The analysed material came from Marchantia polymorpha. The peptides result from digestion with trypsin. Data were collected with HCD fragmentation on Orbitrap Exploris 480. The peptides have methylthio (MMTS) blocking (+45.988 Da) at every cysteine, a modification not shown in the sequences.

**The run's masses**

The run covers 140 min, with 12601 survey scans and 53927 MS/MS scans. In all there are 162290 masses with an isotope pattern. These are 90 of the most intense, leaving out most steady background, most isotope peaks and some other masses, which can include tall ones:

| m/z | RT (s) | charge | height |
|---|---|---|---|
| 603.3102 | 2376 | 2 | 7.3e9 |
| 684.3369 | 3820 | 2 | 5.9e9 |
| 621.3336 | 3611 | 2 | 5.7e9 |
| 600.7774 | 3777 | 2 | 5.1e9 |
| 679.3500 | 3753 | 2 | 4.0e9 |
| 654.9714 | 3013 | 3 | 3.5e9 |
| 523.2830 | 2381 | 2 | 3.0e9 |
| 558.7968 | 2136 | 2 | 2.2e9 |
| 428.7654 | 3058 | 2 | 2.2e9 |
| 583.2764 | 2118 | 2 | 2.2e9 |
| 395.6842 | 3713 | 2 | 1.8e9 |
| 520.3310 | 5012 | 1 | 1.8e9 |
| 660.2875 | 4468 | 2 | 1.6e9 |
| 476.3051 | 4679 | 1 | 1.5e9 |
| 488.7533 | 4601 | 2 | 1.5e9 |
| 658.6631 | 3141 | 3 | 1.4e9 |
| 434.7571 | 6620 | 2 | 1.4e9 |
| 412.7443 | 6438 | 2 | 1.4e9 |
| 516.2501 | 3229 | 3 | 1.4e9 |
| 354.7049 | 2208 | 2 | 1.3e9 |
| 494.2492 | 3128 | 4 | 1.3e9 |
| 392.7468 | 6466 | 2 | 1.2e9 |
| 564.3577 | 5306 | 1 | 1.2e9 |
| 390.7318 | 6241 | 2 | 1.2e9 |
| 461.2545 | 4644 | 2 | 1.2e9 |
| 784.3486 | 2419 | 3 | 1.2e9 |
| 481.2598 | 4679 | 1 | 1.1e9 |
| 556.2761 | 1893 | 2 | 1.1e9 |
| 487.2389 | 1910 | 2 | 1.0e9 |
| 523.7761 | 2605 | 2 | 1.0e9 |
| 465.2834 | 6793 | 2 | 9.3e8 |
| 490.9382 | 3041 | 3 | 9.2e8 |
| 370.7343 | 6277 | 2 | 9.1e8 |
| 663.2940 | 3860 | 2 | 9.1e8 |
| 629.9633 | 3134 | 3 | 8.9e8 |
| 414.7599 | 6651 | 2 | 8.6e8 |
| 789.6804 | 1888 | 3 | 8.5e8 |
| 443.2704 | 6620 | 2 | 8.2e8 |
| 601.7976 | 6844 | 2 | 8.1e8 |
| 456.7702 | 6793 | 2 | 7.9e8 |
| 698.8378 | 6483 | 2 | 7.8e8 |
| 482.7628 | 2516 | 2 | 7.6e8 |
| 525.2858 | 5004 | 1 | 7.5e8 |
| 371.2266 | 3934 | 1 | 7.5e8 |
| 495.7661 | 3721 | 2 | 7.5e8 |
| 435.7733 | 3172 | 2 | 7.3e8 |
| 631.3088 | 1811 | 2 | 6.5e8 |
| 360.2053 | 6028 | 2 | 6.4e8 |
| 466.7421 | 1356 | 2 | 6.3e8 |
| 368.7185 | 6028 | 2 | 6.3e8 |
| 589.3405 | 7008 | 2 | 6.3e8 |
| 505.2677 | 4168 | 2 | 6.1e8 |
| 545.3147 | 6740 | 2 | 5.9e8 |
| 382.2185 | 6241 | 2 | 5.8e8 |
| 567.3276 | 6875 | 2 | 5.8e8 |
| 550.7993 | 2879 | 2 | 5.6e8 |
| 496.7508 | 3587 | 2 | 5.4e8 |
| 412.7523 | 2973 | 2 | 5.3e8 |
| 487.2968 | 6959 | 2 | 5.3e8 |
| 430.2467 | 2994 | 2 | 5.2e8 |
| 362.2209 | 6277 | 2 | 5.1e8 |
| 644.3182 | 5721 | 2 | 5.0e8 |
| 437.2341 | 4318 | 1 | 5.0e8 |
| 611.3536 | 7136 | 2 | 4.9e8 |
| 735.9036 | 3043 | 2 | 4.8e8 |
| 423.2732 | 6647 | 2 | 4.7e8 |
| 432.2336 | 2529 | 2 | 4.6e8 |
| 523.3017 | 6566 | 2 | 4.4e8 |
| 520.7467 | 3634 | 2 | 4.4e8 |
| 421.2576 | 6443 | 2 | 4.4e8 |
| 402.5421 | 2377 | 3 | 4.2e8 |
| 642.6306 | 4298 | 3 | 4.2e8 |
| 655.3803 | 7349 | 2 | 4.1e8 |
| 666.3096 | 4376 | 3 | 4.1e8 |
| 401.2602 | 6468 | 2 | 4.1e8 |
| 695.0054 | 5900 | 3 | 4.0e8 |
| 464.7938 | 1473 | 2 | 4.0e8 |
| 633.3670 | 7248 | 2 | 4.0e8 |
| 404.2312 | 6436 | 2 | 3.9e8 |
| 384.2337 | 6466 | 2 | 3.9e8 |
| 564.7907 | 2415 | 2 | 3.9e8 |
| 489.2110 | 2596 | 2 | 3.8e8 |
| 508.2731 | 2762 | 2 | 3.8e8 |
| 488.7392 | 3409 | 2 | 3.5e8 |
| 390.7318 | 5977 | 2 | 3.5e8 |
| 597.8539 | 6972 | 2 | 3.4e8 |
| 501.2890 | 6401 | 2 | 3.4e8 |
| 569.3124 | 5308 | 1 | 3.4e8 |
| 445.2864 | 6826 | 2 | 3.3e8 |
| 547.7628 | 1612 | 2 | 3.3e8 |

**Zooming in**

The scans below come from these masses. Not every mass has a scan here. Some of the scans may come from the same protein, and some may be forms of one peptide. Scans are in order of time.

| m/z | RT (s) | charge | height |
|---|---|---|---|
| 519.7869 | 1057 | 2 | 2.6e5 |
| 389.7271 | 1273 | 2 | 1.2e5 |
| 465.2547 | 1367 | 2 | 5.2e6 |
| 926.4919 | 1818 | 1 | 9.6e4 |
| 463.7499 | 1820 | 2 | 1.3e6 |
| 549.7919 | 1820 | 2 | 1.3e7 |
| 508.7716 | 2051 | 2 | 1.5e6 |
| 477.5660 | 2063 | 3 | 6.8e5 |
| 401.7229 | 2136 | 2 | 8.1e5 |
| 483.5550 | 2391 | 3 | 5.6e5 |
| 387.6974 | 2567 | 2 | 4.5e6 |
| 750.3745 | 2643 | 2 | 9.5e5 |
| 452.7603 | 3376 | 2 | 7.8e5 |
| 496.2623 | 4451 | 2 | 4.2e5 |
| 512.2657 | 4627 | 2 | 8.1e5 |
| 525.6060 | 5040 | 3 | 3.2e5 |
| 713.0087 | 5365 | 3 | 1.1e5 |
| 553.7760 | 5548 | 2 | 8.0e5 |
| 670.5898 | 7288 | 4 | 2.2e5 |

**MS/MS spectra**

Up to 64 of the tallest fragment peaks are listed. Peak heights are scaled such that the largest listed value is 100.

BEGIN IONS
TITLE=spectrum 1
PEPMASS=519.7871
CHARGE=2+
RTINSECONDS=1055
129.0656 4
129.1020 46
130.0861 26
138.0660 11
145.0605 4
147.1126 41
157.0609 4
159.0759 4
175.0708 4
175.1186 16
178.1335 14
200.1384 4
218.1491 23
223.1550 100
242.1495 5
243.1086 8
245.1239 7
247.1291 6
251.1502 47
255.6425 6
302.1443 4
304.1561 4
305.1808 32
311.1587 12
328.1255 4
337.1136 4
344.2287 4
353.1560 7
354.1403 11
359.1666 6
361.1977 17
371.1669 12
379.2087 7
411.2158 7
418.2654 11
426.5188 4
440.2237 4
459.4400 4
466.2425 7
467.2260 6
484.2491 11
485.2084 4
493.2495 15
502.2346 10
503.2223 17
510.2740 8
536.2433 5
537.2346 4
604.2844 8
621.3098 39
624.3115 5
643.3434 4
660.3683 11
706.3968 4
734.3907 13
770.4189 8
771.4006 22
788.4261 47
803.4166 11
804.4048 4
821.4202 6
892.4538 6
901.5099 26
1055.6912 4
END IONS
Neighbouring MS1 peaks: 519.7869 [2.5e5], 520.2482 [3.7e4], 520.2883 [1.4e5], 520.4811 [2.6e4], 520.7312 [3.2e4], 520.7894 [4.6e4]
Suggested sequence: HIQNQISAK [firm]
From: Elongation factor G, chloroplastic (AXG93_4577s1040, A0A176W5Y1)
Identified fragments:
147.1126 → y1
218.1491 → y2
305.1808 → y3
418.2654 → y4
660.3683 → y6
788.4261 → y7
901.5099 → y8
251.1502 → b2
379.2087 → b3
493.2495 → b4
247.1291 → b4(2+)
621.3098 → b5
311.1587 → b5(2+)
734.3907 → b6
821.4202 → b7
411.2158 → b7(2+)
892.4538 → b8
129.1020 → y1-H2O
130.0861 → y1-NH3
200.1384 → y2-H2O
643.3434 → y6-NH3
770.4189 → y7-H2O
771.4006 → y7-NH3
361.1977 → b3-H2O
604.2844 → b5-NH3
803.4166 → b7-H2O
804.4048 → b7-NH3
223.1550 → a2
706.3968 → a6
159.0759 → internal SA
242.1495 → internal IQ
243.1086 → internal QN
371.1669 → internal QNQ
484.2491 → internal IQNQ

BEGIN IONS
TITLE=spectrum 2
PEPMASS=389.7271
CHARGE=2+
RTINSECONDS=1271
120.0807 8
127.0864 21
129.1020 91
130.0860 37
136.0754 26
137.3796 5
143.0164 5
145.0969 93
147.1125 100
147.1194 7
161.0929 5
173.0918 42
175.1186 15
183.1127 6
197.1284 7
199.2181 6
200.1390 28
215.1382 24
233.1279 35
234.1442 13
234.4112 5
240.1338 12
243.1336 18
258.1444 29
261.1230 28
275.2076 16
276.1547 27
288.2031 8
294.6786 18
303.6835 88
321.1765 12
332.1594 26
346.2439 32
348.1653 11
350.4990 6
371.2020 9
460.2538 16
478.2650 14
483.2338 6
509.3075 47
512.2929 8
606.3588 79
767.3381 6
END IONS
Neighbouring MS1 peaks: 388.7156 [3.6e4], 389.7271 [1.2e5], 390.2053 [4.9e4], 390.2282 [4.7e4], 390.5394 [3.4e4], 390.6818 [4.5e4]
Suggested sequence: none found

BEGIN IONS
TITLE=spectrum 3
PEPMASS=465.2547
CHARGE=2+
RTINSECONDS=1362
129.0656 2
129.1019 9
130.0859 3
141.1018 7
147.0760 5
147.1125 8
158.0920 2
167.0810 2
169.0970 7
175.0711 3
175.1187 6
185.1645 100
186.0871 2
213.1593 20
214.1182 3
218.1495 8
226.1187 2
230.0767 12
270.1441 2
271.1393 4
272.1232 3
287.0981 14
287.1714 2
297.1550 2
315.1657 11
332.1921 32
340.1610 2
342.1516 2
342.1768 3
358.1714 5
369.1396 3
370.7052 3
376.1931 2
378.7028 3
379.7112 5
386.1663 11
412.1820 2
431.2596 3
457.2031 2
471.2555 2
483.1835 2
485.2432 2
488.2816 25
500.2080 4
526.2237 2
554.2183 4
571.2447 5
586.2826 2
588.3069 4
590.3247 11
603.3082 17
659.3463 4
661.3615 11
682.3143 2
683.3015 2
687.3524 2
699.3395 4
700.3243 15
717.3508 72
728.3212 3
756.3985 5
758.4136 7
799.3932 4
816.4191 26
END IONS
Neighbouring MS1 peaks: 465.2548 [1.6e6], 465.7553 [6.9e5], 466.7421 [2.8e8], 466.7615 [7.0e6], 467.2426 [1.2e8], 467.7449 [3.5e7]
Suggested sequence: IVNDGVNAK [firm]
From: Uncharacterized protein (AXG93_2278s1020, A0A176WGK7)
Identified fragments:
147.1125 → y1
218.1495 → y2
332.1921 → y3
431.2596 → y4
488.2816 → y5
603.3082 → y6
717.3508 → y7
816.4191 → y8
213.1593 → b2
129.1019 → y1-H2O
130.0859 → y1-NH3
315.1657 → y3-NH3
471.2555 → y5-NH3
586.2826 → y6-NH3
699.3395 → y7-H2O
700.3243 → y7-NH3
799.3932 → y8-NH3
185.1645 → a2
158.0920 → internal NA-CO
186.0871 → internal NA
214.1182 → internal VN
230.0767 → internal ND
271.1393 → internal GVN
272.1232 → internal DGV
287.0981 → internal NDG
342.1768 → internal GVNA
386.1663 → internal VNDG

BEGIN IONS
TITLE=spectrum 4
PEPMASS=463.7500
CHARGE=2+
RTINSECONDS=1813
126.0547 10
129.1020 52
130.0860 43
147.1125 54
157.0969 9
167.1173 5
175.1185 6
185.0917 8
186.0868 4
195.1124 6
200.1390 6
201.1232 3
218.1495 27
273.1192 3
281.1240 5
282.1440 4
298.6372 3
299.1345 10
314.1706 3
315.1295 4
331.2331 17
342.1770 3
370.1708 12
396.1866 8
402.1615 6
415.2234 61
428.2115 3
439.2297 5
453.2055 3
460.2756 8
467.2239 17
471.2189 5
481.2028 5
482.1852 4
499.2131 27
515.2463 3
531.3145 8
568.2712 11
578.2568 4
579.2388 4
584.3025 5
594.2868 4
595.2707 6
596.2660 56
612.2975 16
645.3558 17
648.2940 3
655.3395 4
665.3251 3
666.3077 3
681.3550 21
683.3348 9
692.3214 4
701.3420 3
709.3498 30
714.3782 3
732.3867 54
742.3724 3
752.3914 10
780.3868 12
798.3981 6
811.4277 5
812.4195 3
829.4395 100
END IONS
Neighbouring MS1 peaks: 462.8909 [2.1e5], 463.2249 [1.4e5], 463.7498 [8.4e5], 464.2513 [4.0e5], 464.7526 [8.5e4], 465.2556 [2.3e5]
Suggested sequence: PPSNAELAK [firm]
From: Chlorophyll a-b binding protein, chloroplastic (AXG93_3036s1330, A0A176WA68)
Identified fragments:
147.1125 → y1
218.1495 → y2
331.2331 → y3
460.2756 → y4
531.3145 → y5
645.3558 → y6
732.3867 → y7
829.4395 → y8
415.2234 → y8(2+)
195.1124 → b2
282.1440 → b3
396.1866 → b4
467.2239 → b5
596.2660 → b6
709.3498 → b7
780.3868 → b8
129.1020 → y1-H2O
130.0860 → y1-NH3
200.1390 → y2-H2O
201.1232 → y2-NH3
714.3782 → y7-H2O
811.4277 → y8-H2O
812.4195 → y8-NH3
578.2568 → b6-H2O
579.2388 → b6-NH3
692.3214 → b7-NH3
167.1173 → a2
439.2297 → a5
568.2712 → a6
681.3550 → a7
752.3914 → a8
157.0969 → internal PS-CO
185.0917 → internal PS
186.0868 → internal NA
273.1192 → internal SNA
281.1240 → internal PSN-H2O
299.1345 → internal PSN
314.1706 → internal AEL
315.1295 → internal NAE
370.1708 → internal PSNA
402.1615 → internal SNAE
428.2115 → internal NAEL
499.2131 → internal PSNAE
612.2975 → internal PSNAEL

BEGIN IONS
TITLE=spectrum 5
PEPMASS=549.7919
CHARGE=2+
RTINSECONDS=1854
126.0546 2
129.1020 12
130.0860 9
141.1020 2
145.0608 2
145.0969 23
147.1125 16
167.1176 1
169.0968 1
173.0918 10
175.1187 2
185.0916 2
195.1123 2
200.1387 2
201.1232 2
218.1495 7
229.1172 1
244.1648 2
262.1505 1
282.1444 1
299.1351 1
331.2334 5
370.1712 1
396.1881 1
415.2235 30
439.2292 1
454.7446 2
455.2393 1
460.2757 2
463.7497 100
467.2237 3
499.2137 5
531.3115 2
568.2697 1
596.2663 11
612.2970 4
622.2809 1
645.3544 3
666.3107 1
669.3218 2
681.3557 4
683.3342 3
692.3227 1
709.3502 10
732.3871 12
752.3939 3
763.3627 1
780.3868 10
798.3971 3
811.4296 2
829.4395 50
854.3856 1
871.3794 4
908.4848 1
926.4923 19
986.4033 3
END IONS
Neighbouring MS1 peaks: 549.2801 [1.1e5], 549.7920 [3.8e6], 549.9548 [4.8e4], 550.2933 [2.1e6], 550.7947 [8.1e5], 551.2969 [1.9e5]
Against scan 4, the neutral mass is about 172.08 Da heavier. The two peak together, so the shorter may have broken off the longer in the ion source. Shared peaks include scan 4's y2, y3, y4, y5, y6, y7, y8 and y8(2+). Shifted by that mass: that scan's b4 to 568.2697 (b6 here).
Suggested sequence: TAPPSNAELAK [firm]
From: Chlorophyll a-b binding protein, chloroplastic (AXG93_3036s1330, A0A176WA68)
Identified fragments:
147.1125 → y1
218.1495 → y2
331.2334 → y3
460.2757 → y4
531.3115 → y5
645.3544 → y6
732.3871 → y7
829.4395 → y8
415.2235 → y8(2+)
926.4923 → y9
463.7497 → y9(2+)
173.0918 → b2
568.2697 → b6
129.1020 → y1-H2O
130.0860 → y1-NH3
200.1387 → y2-H2O
201.1232 → y2-NH3
811.4296 → y8-H2O
908.4848 → y9-H2O
454.7446 → y9-H2O(2+)
455.2393 → y9-NH3(2+)
622.2809 → b7-NH3
145.0969 → a2
141.1020 → internal AP-CO
167.1176 → internal PP-CO
169.0968 → internal AP
185.0916 → internal PS
195.1123 → internal PP
282.1444 → internal PPS
299.1351 → internal PSN
370.1712 → internal PSNA
396.1881 → internal PPSN
467.2237 → internal PPSNA
499.2137 → internal PSNAE
596.2663 → internal PPSNAE
612.2970 → internal PSNAEL

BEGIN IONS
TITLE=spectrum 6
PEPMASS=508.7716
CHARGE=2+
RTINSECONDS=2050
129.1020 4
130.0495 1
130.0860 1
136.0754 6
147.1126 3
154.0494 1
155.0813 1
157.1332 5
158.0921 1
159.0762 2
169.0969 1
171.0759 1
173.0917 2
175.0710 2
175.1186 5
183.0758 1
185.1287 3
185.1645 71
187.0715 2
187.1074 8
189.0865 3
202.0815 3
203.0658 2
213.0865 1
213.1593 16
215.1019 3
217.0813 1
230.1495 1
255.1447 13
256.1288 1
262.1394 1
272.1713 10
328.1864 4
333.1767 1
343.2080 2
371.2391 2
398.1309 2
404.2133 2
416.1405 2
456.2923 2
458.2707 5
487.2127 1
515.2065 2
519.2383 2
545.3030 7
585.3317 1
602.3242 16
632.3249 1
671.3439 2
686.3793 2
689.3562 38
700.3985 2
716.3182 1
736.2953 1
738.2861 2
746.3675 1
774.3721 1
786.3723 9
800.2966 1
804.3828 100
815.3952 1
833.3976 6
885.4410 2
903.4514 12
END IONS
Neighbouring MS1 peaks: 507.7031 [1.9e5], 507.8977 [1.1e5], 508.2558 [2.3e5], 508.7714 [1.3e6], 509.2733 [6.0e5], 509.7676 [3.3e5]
Suggested sequence: LVDSGSSVPR [firm]
From: Uncharacterized protein (AXG93_2278s1020, A0A176WGK7)
Identified fragments:
175.1186 → y1
272.1713 → y2
371.2391 → y3
458.2707 → y4
545.3030 → y5
602.3242 → y6
689.3562 → y7
804.3828 → y8
903.4514 → y9
213.1593 → b2
328.1864 → b3
158.0921 → y1-NH3
255.1447 → y2-NH3
671.3439 → y7-H2O
786.3723 → y8-H2O
885.4410 → y9-H2O
185.1645 → a2
169.0969 → internal SV-H2O
175.0710 → internal SS
187.1074 → internal SV
203.0658 → internal DS
215.1019 → internal VD
Another precursor seems to contribute: IASNLDAADK/2 at m/z 509.26, with y1 147.1126, b2 185.1287, y2 262.1394, y3 333.1767, y4 404.2133, y5 519.2383, y6 632.3249, y7 746.3675, y8 833.3976

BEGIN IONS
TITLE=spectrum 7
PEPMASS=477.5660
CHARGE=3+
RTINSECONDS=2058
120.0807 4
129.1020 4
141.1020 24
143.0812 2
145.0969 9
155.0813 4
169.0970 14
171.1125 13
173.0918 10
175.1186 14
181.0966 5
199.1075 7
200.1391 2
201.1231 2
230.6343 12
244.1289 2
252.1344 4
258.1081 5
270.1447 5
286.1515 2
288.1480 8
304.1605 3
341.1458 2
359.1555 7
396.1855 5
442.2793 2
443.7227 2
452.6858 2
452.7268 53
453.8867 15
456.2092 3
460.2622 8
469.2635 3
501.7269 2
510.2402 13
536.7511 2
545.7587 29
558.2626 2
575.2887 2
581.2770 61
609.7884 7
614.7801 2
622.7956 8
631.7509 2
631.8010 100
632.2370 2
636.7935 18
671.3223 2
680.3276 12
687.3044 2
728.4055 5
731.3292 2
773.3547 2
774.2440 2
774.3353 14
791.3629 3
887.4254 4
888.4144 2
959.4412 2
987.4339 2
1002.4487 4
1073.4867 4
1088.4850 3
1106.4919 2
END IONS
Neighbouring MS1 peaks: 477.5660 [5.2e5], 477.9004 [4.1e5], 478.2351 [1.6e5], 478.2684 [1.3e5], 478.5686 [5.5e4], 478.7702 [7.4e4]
Suggested sequence: APTAADISEDRER [firm]
From: Uncharacterized protein (AXG93_4129s1180, A0A176VES5)
Identified fragments:
175.1186 → y1
304.1605 → y2
460.2622 → y3
230.6343 → y3(2+)
575.2887 → y4
288.1480 → y4(2+)
791.3629 → y6
396.1855 → y6(2+)
452.7268 → y7(2+)
510.2402 → y8(2+)
545.7587 → y9(2+)
581.2770 → y10(2+)
631.8010 → y11(2+)
680.3276 → y12(2+)
453.8867 → y12(3+)
169.0970 → b2
270.1447 → b3
286.1515 → y2-H2O
558.2626 → y4-NH3
687.3044 → y5-NH3
773.3547 → y6-H2O
774.3353 → y6-NH3
887.4254 → y7-NH3
443.7227 → y7-H2O(2+)
1002.4487 → y8-NH3
501.7269 → y8-NH3(2+)
1073.4867 → y9-NH3
536.7511 → y9-H2O(2+)
622.7956 → y11-H2O(2+)
671.3223 → y12-H2O(2+)
252.1344 → b3-H2O
141.1020 → a2
143.0812 → internal AA
145.0969 → internal TA-CO
155.0813 → internal TA-H2O
171.1125 → internal PT-CO
173.0918 → internal TA
181.0966 → internal PT-H2O
199.1075 → internal PT
201.1231 → internal IS
244.1289 → internal TAA
258.1081 → internal AAD
359.1555 → internal TAAD
456.2092 → internal PTAAD

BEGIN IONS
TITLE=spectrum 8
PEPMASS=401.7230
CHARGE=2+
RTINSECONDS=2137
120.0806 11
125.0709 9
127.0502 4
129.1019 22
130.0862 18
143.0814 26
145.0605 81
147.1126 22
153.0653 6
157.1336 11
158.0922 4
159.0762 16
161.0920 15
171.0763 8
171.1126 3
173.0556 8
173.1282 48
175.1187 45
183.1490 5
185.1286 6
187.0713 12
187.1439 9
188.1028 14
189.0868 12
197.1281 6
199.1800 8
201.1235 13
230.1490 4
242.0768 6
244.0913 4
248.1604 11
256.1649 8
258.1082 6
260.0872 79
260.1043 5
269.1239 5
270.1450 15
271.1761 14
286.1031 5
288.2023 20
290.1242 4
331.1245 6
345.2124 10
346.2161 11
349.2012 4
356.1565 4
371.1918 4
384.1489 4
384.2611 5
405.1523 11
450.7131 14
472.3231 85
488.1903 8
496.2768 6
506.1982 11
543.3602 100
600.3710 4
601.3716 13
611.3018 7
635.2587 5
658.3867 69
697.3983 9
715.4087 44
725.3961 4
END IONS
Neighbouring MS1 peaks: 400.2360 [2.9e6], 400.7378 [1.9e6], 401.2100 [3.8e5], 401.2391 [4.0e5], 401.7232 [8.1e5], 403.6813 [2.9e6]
Suggested sequence: SGDAALIR [firm]
From: Uncharacterized protein (AXG93_2278s1020, A0A176WGK7)
Identified fragments:
175.1187 → y1
288.2023 → y2
472.3231 → y4
543.3602 → y5
658.3867 → y6
715.4087 → y7
145.0605 → b2
260.0872 → b3
331.1245 → b4
158.0922 → y1-NH3
271.1761 → y2-NH3
384.2611 → y3-NH3
697.3983 → y7-H2O
349.2012 → y7-H2O(2+)
127.0502 → b2-H2O
242.0768 → b3-H2O
384.1489 → b5-H2O
143.0814 → internal AA
157.1336 → internal AL-CO
159.0762 → internal DA-CO
173.0556 → internal GD
185.1286 → internal AL
187.0713 → internal DA
244.0913 → internal GDA
256.1649 → internal AAL
258.1082 → internal DAA
371.1918 → internal DAAL

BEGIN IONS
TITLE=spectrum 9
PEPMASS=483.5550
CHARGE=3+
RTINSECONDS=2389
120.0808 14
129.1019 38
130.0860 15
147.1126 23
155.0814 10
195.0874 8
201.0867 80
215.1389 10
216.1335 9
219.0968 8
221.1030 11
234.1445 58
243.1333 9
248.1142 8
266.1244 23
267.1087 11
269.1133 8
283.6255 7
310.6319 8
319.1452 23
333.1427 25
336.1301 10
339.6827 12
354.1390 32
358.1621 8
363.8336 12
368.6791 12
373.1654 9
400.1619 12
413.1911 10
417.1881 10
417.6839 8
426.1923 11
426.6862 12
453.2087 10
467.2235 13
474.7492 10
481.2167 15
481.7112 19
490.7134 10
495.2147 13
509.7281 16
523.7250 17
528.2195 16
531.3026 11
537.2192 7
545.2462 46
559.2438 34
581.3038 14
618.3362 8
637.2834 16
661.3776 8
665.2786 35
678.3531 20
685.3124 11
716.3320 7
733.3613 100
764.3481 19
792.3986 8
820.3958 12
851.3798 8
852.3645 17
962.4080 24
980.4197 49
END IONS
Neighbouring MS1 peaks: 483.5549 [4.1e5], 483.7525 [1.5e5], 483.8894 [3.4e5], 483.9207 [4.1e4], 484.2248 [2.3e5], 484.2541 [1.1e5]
Suggested sequence: AGHFDHVSEHIEA [firm]
From: Maf-like protein (AXG93_1275s1080, A0A176VM59)
Identified fragments:
219.0968 → y2
685.3124 → y6
266.1244 → b3
413.1911 → b4
528.2195 → b5
665.2786 → b6
333.1427 → b6(2+)
764.3481 → b7
851.3798 → b8
426.1923 → b8(2+)
980.4197 → b9
490.7134 → b9(2+)
559.2438 → b10(2+)
201.0867 → y2-H2O
509.7281 → y9-H2O(2+)
248.1142 → b3-H2O
417.1881 → b8-H2O(2+)
962.4080 → b9-H2O
481.7112 → b9-H2O(2+)
637.2834 → a6
336.1301 → internal SEH-H2O
354.1390 → internal SEH
400.1619 → internal HFD
453.2087 → internal HVSE
467.2235 → internal SEHI
537.2192 → internal HFDH
120.0808 → immonium F

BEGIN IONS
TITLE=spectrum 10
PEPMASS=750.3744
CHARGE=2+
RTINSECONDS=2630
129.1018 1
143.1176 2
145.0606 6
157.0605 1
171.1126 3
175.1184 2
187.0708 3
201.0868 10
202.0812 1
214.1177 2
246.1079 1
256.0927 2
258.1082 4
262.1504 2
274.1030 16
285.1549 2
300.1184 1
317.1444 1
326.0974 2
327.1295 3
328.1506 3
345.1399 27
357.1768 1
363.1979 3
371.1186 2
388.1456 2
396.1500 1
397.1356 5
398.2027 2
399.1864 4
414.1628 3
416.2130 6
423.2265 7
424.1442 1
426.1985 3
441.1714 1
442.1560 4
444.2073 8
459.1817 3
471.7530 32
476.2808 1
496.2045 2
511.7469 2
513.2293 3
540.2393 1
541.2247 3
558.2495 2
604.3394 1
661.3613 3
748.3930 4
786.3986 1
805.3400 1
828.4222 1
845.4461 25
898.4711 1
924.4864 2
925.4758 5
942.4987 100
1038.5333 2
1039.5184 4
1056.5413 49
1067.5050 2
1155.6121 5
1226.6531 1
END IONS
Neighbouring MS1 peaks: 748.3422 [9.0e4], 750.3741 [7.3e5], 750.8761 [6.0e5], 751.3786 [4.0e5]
Suggested sequence: SGEAVNPPSGQITSR [firm]
From: DUF668 domain-containing protein (AXG93_2584s1160, A0A176VI48)
Identified fragments:
175.1184 → y1
262.1504 → y2
363.1979 → y3
476.2808 → y4
604.3394 → y5
661.3613 → y6
748.3930 → y7
845.4461 → y8
423.2265 → y8(2+)
942.4987 → y9
471.7530 → y9(2+)
1056.5413 → y10
1155.6121 → y11
1226.6531 → y12
145.0606 → b2
274.1030 → b3
345.1399 → b4
444.2073 → b5
558.2495 → b6
828.4222 → y8-NH3
924.4864 → y9-H2O
925.4758 → y9-NH3
1038.5333 → y10-H2O
1039.5184 → y10-NH3
256.0927 → b3-H2O
327.1295 → b4-H2O
426.1985 → b5-H2O
540.2393 → b6-H2O
541.2247 → b6-NH3
246.1079 → a3
317.1444 → a4
416.2130 → a5
143.1176 → internal AV-CO
171.1126 → internal AV
187.0708 → internal GE
201.0868 → internal EA
214.1177 → internal VN
258.1082 → internal GEA
285.1549 → internal AVN
357.1768 → internal GEAV

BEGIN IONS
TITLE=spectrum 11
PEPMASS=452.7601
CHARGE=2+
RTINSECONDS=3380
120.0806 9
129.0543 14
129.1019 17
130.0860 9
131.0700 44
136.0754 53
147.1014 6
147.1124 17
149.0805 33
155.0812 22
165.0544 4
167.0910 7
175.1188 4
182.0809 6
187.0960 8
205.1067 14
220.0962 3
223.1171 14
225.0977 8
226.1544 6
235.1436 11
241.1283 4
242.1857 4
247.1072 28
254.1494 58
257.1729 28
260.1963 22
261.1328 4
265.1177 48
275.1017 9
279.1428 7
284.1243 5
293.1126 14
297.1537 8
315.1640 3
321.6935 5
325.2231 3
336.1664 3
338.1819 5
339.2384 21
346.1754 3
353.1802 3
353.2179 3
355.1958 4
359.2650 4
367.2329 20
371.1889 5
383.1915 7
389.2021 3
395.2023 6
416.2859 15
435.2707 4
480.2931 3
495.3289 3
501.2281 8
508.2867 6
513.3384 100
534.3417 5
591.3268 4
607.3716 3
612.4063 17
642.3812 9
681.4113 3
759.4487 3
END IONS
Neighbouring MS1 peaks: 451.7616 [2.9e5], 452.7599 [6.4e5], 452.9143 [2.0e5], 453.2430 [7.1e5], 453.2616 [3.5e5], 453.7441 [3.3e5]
Suggested sequence: EYVPGVIK [firm]
From: Elongation factor G, chloroplastic (AXG93_4577s1040, A0A176W5Y1)
Identified fragments:
147.1124 → y1
260.1963 → y2
359.2650 → y3
416.2859 → y4
513.3384 → y5
257.1729 → y5(2+)
612.4063 → y6
293.1126 → b2
129.1019 → y1-H2O
130.0860 → y1-NH3
242.1857 → y2-H2O
275.1017 → b2-H2O
265.1177 → a2
155.0812 → internal PG
254.1494 → internal VPG
353.2179 → internal VPGV
367.2329 → internal PGVI
136.0754 → immonium Y

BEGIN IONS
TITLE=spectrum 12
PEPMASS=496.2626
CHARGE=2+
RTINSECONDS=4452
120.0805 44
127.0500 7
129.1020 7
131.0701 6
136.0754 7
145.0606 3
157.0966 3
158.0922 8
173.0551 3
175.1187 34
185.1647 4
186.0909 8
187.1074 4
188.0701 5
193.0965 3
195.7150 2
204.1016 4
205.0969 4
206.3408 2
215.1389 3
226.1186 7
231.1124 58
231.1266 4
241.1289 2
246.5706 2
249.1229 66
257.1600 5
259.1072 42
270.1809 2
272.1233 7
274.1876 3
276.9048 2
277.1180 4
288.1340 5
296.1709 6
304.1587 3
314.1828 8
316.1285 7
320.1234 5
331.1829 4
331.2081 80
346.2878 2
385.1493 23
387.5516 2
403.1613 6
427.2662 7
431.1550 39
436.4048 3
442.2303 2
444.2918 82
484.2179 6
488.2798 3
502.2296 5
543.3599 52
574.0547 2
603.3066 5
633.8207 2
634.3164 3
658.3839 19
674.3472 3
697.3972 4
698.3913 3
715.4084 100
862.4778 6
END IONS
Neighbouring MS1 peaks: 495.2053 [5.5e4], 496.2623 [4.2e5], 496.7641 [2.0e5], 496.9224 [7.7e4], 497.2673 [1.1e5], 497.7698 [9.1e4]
Suggested sequence: EFGDVIGVR [firm]
From: Chlorophyll a-b binding protein, chloroplastic (AXG93_2284s1010, A0A176VRB8)
Identified fragments:
175.1187 → y1
274.1876 → y2
331.2081 → y3
444.2918 → y4
543.3599 → y5
658.3839 → y6
715.4084 → y7
862.4778 → y8
277.1180 → b2
158.0922 → y1-NH3
257.1600 → y2-NH3
314.1828 → y3-NH3
427.2662 → y4-NH3
697.3972 → y7-H2O
259.1072 → b2-H2O
316.1285 → b3-H2O
431.1550 → b4-H2O
249.1229 → a2
129.1020 → internal GV-CO
145.0606 → internal GD-CO
157.0966 → internal GV
173.0551 → internal GD
205.0969 → internal FG
270.1809 → internal VIG
272.1233 → internal GDV
320.1234 → internal FGD
120.0805 → immonium F

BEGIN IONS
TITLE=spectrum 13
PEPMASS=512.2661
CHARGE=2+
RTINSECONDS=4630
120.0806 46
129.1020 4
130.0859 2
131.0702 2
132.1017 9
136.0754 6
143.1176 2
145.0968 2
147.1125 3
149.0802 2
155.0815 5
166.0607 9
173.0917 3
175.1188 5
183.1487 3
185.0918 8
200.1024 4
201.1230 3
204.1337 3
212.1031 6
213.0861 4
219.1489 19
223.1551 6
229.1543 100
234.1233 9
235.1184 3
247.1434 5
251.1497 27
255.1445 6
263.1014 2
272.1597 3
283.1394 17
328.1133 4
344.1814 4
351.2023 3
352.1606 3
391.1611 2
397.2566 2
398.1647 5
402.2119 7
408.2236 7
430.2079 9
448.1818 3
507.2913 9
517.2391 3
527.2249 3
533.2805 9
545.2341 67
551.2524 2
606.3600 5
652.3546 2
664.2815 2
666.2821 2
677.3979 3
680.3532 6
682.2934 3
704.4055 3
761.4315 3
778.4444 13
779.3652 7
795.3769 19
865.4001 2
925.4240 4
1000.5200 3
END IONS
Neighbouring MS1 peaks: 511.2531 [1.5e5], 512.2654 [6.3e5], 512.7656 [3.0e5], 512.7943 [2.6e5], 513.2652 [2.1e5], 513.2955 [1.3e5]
Suggested sequence: LHPGGAFDPL [firm]
From: Chlorophyll a-b binding protein, chloroplastic (AXG93_3036s1330, A0A176WA68)
Identified fragments:
132.1017 → y1
229.1543 → y2
344.1814 → y3
251.1497 → b2
533.2805 → b6
680.3532 → b7
795.3769 → b8
223.1551 → a2
652.3546 → a7
155.0815 → internal PG
185.0918 → internal DP-CO
212.1031 → internal PGG
213.0861 → internal DP
235.1184 → internal HP
263.1014 → internal FD
283.1394 → internal PGGA
391.1611 → internal GAFD
430.2079 → internal PGGAF
545.2341 → internal PGGAFD
120.0806 → immonium F

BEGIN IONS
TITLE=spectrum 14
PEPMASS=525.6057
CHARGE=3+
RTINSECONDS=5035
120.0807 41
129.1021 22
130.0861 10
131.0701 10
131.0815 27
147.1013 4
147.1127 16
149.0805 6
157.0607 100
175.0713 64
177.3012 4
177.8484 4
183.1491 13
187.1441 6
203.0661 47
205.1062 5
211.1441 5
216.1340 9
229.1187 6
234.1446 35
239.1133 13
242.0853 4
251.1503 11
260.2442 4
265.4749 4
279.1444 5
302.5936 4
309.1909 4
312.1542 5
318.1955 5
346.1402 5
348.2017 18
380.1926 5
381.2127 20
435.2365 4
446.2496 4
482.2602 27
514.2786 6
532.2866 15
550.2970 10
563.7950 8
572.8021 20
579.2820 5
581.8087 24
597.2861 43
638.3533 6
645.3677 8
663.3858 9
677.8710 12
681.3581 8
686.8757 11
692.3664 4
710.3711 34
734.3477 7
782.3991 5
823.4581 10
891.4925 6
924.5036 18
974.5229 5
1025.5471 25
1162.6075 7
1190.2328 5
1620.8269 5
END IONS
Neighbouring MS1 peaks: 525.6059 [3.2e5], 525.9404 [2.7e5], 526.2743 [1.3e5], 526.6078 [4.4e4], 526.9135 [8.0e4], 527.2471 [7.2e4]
Suggested sequence: SDPLHTTIIDTFSK [firm]
From: Chlorophyll a-b binding protein, chloroplastic (AXG93_2284s1010, A0A176VRB8)
Identified fragments:
147.1127 → y1
234.1446 → y2
381.2127 → y3
482.2602 → y4
597.2861 → y5
710.3711 → y6
823.4581 → y7
924.5036 → y8
1025.5471 → y9
1162.6075 → y10
581.8087 → y10(2+)
638.3533 → y11(2+)
686.8757 → y12(2+)
203.0661 → b2
129.1021 → y1-H2O
130.0861 → y1-NH3
216.1340 → y2-H2O
579.2820 → y5-H2O
692.3664 → y6-H2O
572.8021 → y10-H2O(2+)
677.8710 → y12-H2O(2+)
734.3477 → b7-H2O
175.0713 → a2
183.1491 → internal PL-CO
211.1441 → internal PL
229.1187 → internal ID
239.1133 → internal HT
251.1503 → internal LH
348.2017 → internal PLH
550.2970 → internal PLHTT
663.3858 → internal PLHTTI
120.0807 → immonium F

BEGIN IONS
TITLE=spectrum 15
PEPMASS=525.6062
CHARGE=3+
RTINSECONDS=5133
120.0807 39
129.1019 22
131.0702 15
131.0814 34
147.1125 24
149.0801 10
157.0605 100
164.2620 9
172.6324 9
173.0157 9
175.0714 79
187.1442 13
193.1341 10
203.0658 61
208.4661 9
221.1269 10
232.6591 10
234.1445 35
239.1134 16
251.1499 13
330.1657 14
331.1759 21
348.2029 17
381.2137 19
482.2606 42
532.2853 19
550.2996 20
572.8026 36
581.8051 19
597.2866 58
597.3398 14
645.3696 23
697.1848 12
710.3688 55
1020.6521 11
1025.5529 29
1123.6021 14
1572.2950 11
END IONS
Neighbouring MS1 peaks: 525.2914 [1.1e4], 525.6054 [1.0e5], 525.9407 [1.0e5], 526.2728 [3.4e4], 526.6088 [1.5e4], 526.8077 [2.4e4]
Same precursor as scan 14, but 2 min later. The peaks in common include scan 14's y1, y2, y3, y4, y5, y6, y9 and y10(2+).
Suggested sequence: SDPLHTTIIDTFSK [firm]
From: Chlorophyll a-b binding protein, chloroplastic (AXG93_2284s1010, A0A176VRB8)
Identified fragments:
147.1125 → y1
234.1445 → y2
381.2137 → y3
482.2606 → y4
597.2866 → y5
710.3688 → y6
1025.5529 → y9
581.8051 → y10(2+)
203.0658 → b2
129.1019 → y1-H2O
572.8026 → y10-H2O(2+)
175.0714 → a2
239.1134 → internal HT
251.1499 → internal LH
330.1657 → internal IDT
348.2029 → internal PLH
550.2996 → internal PLHTT
120.0807 → immonium F

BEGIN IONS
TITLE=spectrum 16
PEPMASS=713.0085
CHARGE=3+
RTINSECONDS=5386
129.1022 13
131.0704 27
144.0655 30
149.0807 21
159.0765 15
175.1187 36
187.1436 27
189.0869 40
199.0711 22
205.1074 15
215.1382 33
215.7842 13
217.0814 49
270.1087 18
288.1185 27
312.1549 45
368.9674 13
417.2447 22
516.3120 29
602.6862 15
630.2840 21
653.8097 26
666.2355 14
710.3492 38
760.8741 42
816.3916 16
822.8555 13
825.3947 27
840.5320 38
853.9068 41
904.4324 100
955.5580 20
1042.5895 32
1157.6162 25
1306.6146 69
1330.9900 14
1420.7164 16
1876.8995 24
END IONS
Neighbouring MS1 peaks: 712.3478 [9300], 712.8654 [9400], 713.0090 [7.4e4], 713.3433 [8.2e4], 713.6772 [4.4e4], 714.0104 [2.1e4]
Suggested sequence: DTITGETLCDSDKPVVLER [firm]
From: Elongation factor G, chloroplastic (AXG93_4577s1040, A0A176W5Y1)
Identified fragments:
175.1187 → y1
417.2447 → y3
516.3120 → y4
840.5320 → y7
955.5580 → y8
1042.5895 → y9
1157.6162 → y10
1306.6146 → y11
653.8097 → y11(2+)
710.3492 → y12(2+)
760.8741 → y13(2+)
825.3947 → y14(2+)
853.9068 → y15(2+)
904.4324 → y16(2+)
217.0814 → b2
816.3916 → y14-H2O(2+)
199.0711 → b2-H2O
312.1549 → b3-H2O
189.0869 → a2
159.0765 → internal TG
187.1436 → internal TI-CO
215.1382 → internal TI
270.1087 → internal TGE-H2O
288.1185 → internal TGE

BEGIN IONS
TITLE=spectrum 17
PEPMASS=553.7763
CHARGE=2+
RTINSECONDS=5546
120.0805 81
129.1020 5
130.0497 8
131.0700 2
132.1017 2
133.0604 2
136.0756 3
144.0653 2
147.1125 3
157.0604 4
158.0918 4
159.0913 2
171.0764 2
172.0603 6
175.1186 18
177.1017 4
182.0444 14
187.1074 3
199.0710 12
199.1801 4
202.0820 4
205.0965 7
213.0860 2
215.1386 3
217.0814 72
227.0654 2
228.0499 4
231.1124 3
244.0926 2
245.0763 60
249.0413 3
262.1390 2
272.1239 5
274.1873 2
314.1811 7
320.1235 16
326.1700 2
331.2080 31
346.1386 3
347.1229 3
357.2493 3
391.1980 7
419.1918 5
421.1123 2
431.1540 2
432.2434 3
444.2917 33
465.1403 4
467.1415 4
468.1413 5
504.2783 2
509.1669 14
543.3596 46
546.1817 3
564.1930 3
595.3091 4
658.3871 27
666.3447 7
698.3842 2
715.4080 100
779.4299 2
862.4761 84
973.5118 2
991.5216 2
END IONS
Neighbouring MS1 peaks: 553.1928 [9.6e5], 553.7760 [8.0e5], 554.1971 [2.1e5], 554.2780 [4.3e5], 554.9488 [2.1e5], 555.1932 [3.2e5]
Relative to scan 12, this peptide measures about 115.03 Da heavier. The peaks in common include that scan's y1, y2, y3, y4, y5, y6, y7 and y8.
Suggested sequence: N(+0.98)EFGDVIGVR [firm]
From: Chlorophyll a-b binding protein, chloroplastic (AXG93_2284s1010, A0A176VRB8)
Identified fragments:
175.1186 → y1
274.1873 → y2
331.2080 → y3
444.2917 → y4
543.3596 → y5
658.3871 → y6
715.4080 → y7
862.4761 → y8
991.5216 → y9
245.0763 → b2
564.1930 → b5
158.0918 → y1-NH3
314.1811 → y3-NH3
698.3842 → y7-NH3
973.5118 → y9-H2O
227.0654 → b2-H2O
228.0499 → b2-NH3
431.1540 → b4-H2O
546.1817 → b5-H2O
217.0814 → a2
177.1017 → internal FG-CO
205.0965 → internal FG
272.1239 → internal GDV
320.1235 → internal FGD
419.1918 → internal FGDV
120.0805 → immonium F

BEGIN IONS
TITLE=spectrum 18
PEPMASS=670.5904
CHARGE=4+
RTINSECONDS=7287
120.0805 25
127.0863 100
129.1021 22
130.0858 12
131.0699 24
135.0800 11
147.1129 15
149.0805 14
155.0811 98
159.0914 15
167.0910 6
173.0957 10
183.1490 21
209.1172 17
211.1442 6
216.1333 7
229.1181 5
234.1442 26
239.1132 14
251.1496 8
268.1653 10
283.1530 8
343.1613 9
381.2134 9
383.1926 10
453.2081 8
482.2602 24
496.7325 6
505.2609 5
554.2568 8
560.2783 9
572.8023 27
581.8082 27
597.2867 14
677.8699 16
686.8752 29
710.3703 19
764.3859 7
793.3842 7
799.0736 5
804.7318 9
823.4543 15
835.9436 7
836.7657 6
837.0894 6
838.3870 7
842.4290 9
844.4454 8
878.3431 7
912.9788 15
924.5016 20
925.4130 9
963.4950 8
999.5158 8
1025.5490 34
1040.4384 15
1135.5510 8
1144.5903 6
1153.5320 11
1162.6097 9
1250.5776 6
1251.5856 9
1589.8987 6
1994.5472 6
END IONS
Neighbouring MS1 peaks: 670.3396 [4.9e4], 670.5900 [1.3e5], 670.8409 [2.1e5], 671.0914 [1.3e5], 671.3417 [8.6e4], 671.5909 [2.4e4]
Compared with scan 15, this peptide measures about 1104.54 Da heavier. Shared peaks include that scan's y1, y2, y3, y4, y5, y6, y9 and y10(2+).
Suggested sequence: GPLDNWATHLSDPLHTTIIDTFSK [firm]
From: Chlorophyll a-b binding protein, chloroplastic (AXG93_2284s1010, A0A176VRB8)
Identified fragments:
147.1129 → y1
234.1442 → y2
381.2134 → y3
482.2602 → y4
597.2867 → y5
710.3703 → y6
823.4543 → y7
924.5016 → y8
1025.5490 → y9
1162.6097 → y10
581.8082 → y10(2+)
686.8752 → y12(2+)
844.4454 → y15(2+)
912.9788 → y16(2+)
963.4950 → y17(2+)
804.7318 → y21(3+)
842.4290 → y22(3+)
155.0811 → b2
268.1653 → b3
383.1926 → b4
496.7325 → b9(2+)
129.1021 → y1-H2O
130.0858 → y1-NH3
216.1333 → y2-H2O
1144.5903 → y10-H2O
572.8023 → y10-H2O(2+)
677.8699 → y12-H2O(2+)
127.0863 → a2
183.1490 → internal PL-CO
211.1442 → internal PL
229.1181 → internal LD
239.1132 → internal TH
251.1496 → internal HL
343.1613 → internal LDN
453.2081 → internal HLSD
120.0805 → immonium F
159.0914 → immonium W

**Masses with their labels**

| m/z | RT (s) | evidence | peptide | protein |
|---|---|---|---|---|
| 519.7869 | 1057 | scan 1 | HIQNQISAK | Elongation factor G, chloroplastic (A0A176W5Y1) |
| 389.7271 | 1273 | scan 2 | unassigned | - |
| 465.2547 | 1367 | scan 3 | IVNDGVNAK | Uncharacterized protein (A0A176WGK7) |
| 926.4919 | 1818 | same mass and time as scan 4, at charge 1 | PPSNAELAK | Chlorophyll a-b binding protein, chloroplastic (A0A176WA68) |
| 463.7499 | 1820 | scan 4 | PPSNAELAK | Chlorophyll a-b binding protein, chloroplastic (A0A176WA68) |
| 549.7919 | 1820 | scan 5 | TAPPSNAELAK | Chlorophyll a-b binding protein, chloroplastic (A0A176WA68) |
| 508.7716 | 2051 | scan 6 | LVDSGSSVPR | Uncharacterized protein (A0A176WGK7) |
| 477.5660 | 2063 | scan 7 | APTAADISEDRER | Uncharacterized protein (A0A176VES5) |
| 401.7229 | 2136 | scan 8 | SGDAALIR | Uncharacterized protein (A0A176WGK7) |
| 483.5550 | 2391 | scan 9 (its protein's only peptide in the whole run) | AGHFDHVSEHIEA | Maf-like protein (A0A176VM59) (rests on one peptide) |
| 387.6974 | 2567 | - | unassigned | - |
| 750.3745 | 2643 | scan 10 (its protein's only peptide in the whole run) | SGEAVNPPSGQITSR | DUF668 domain-containing protein (A0A176VI48) (rests on one peptide) |
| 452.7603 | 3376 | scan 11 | EYVPGVIK | Elongation factor G, chloroplastic (A0A176W5Y1) |
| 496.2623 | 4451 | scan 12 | EFGDVIGVR | Chlorophyll a-b binding protein, chloroplastic (A0A176VRB8) |
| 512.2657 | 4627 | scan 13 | LHPGGAFDPL | Chlorophyll a-b binding protein, chloroplastic (A0A176WA68) |
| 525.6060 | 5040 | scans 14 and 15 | SDPLHTTIIDTFSK | Chlorophyll a-b binding protein, chloroplastic (A0A176VRB8) |
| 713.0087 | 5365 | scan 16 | DTITGETLCDSDKPVVLER | Elongation factor G, chloroplastic (A0A176W5Y1) |
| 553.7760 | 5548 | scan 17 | N(+0.98)EFGDVIGVR | Chlorophyll a-b binding protein, chloroplastic (A0A176VRB8) |
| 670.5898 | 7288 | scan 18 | GPLDNWATHLSDPLHTTIIDTFSK | Chlorophyll a-b binding protein, chloroplastic (A0A176VRB8) |

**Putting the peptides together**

- Scans 1, 11 and 16: 3 peptides of Elongation factor G, chloroplastic (AXG93_4577s1040, A0A176W5Y1). These scans cover residues 475-493, 629-636 and 775-783 of its 790 residues.
- Scans 3, 6 and 8: 3 peptides of Uncharacterized protein (AXG93_2278s1020, A0A176WGK7). These scans cover residues 58-75 and 554-562 of its 587 residues.
- Scans 4, 5 and 13: 3 peptides of Chlorophyll a-b binding protein, chloroplastic (AXG93_3036s1330, A0A176WA68). These scans cover residues 58-68 and 210-219 of its 290 residues.
- Scans 12, 14, 15, 17 and 18: 4 peptides of Chlorophyll a-b binding protein, chloroplastic (AXG93_2284s1010, A0A176VRB8). These scans cover residues 121-130 and 284-307 of its 307 residues.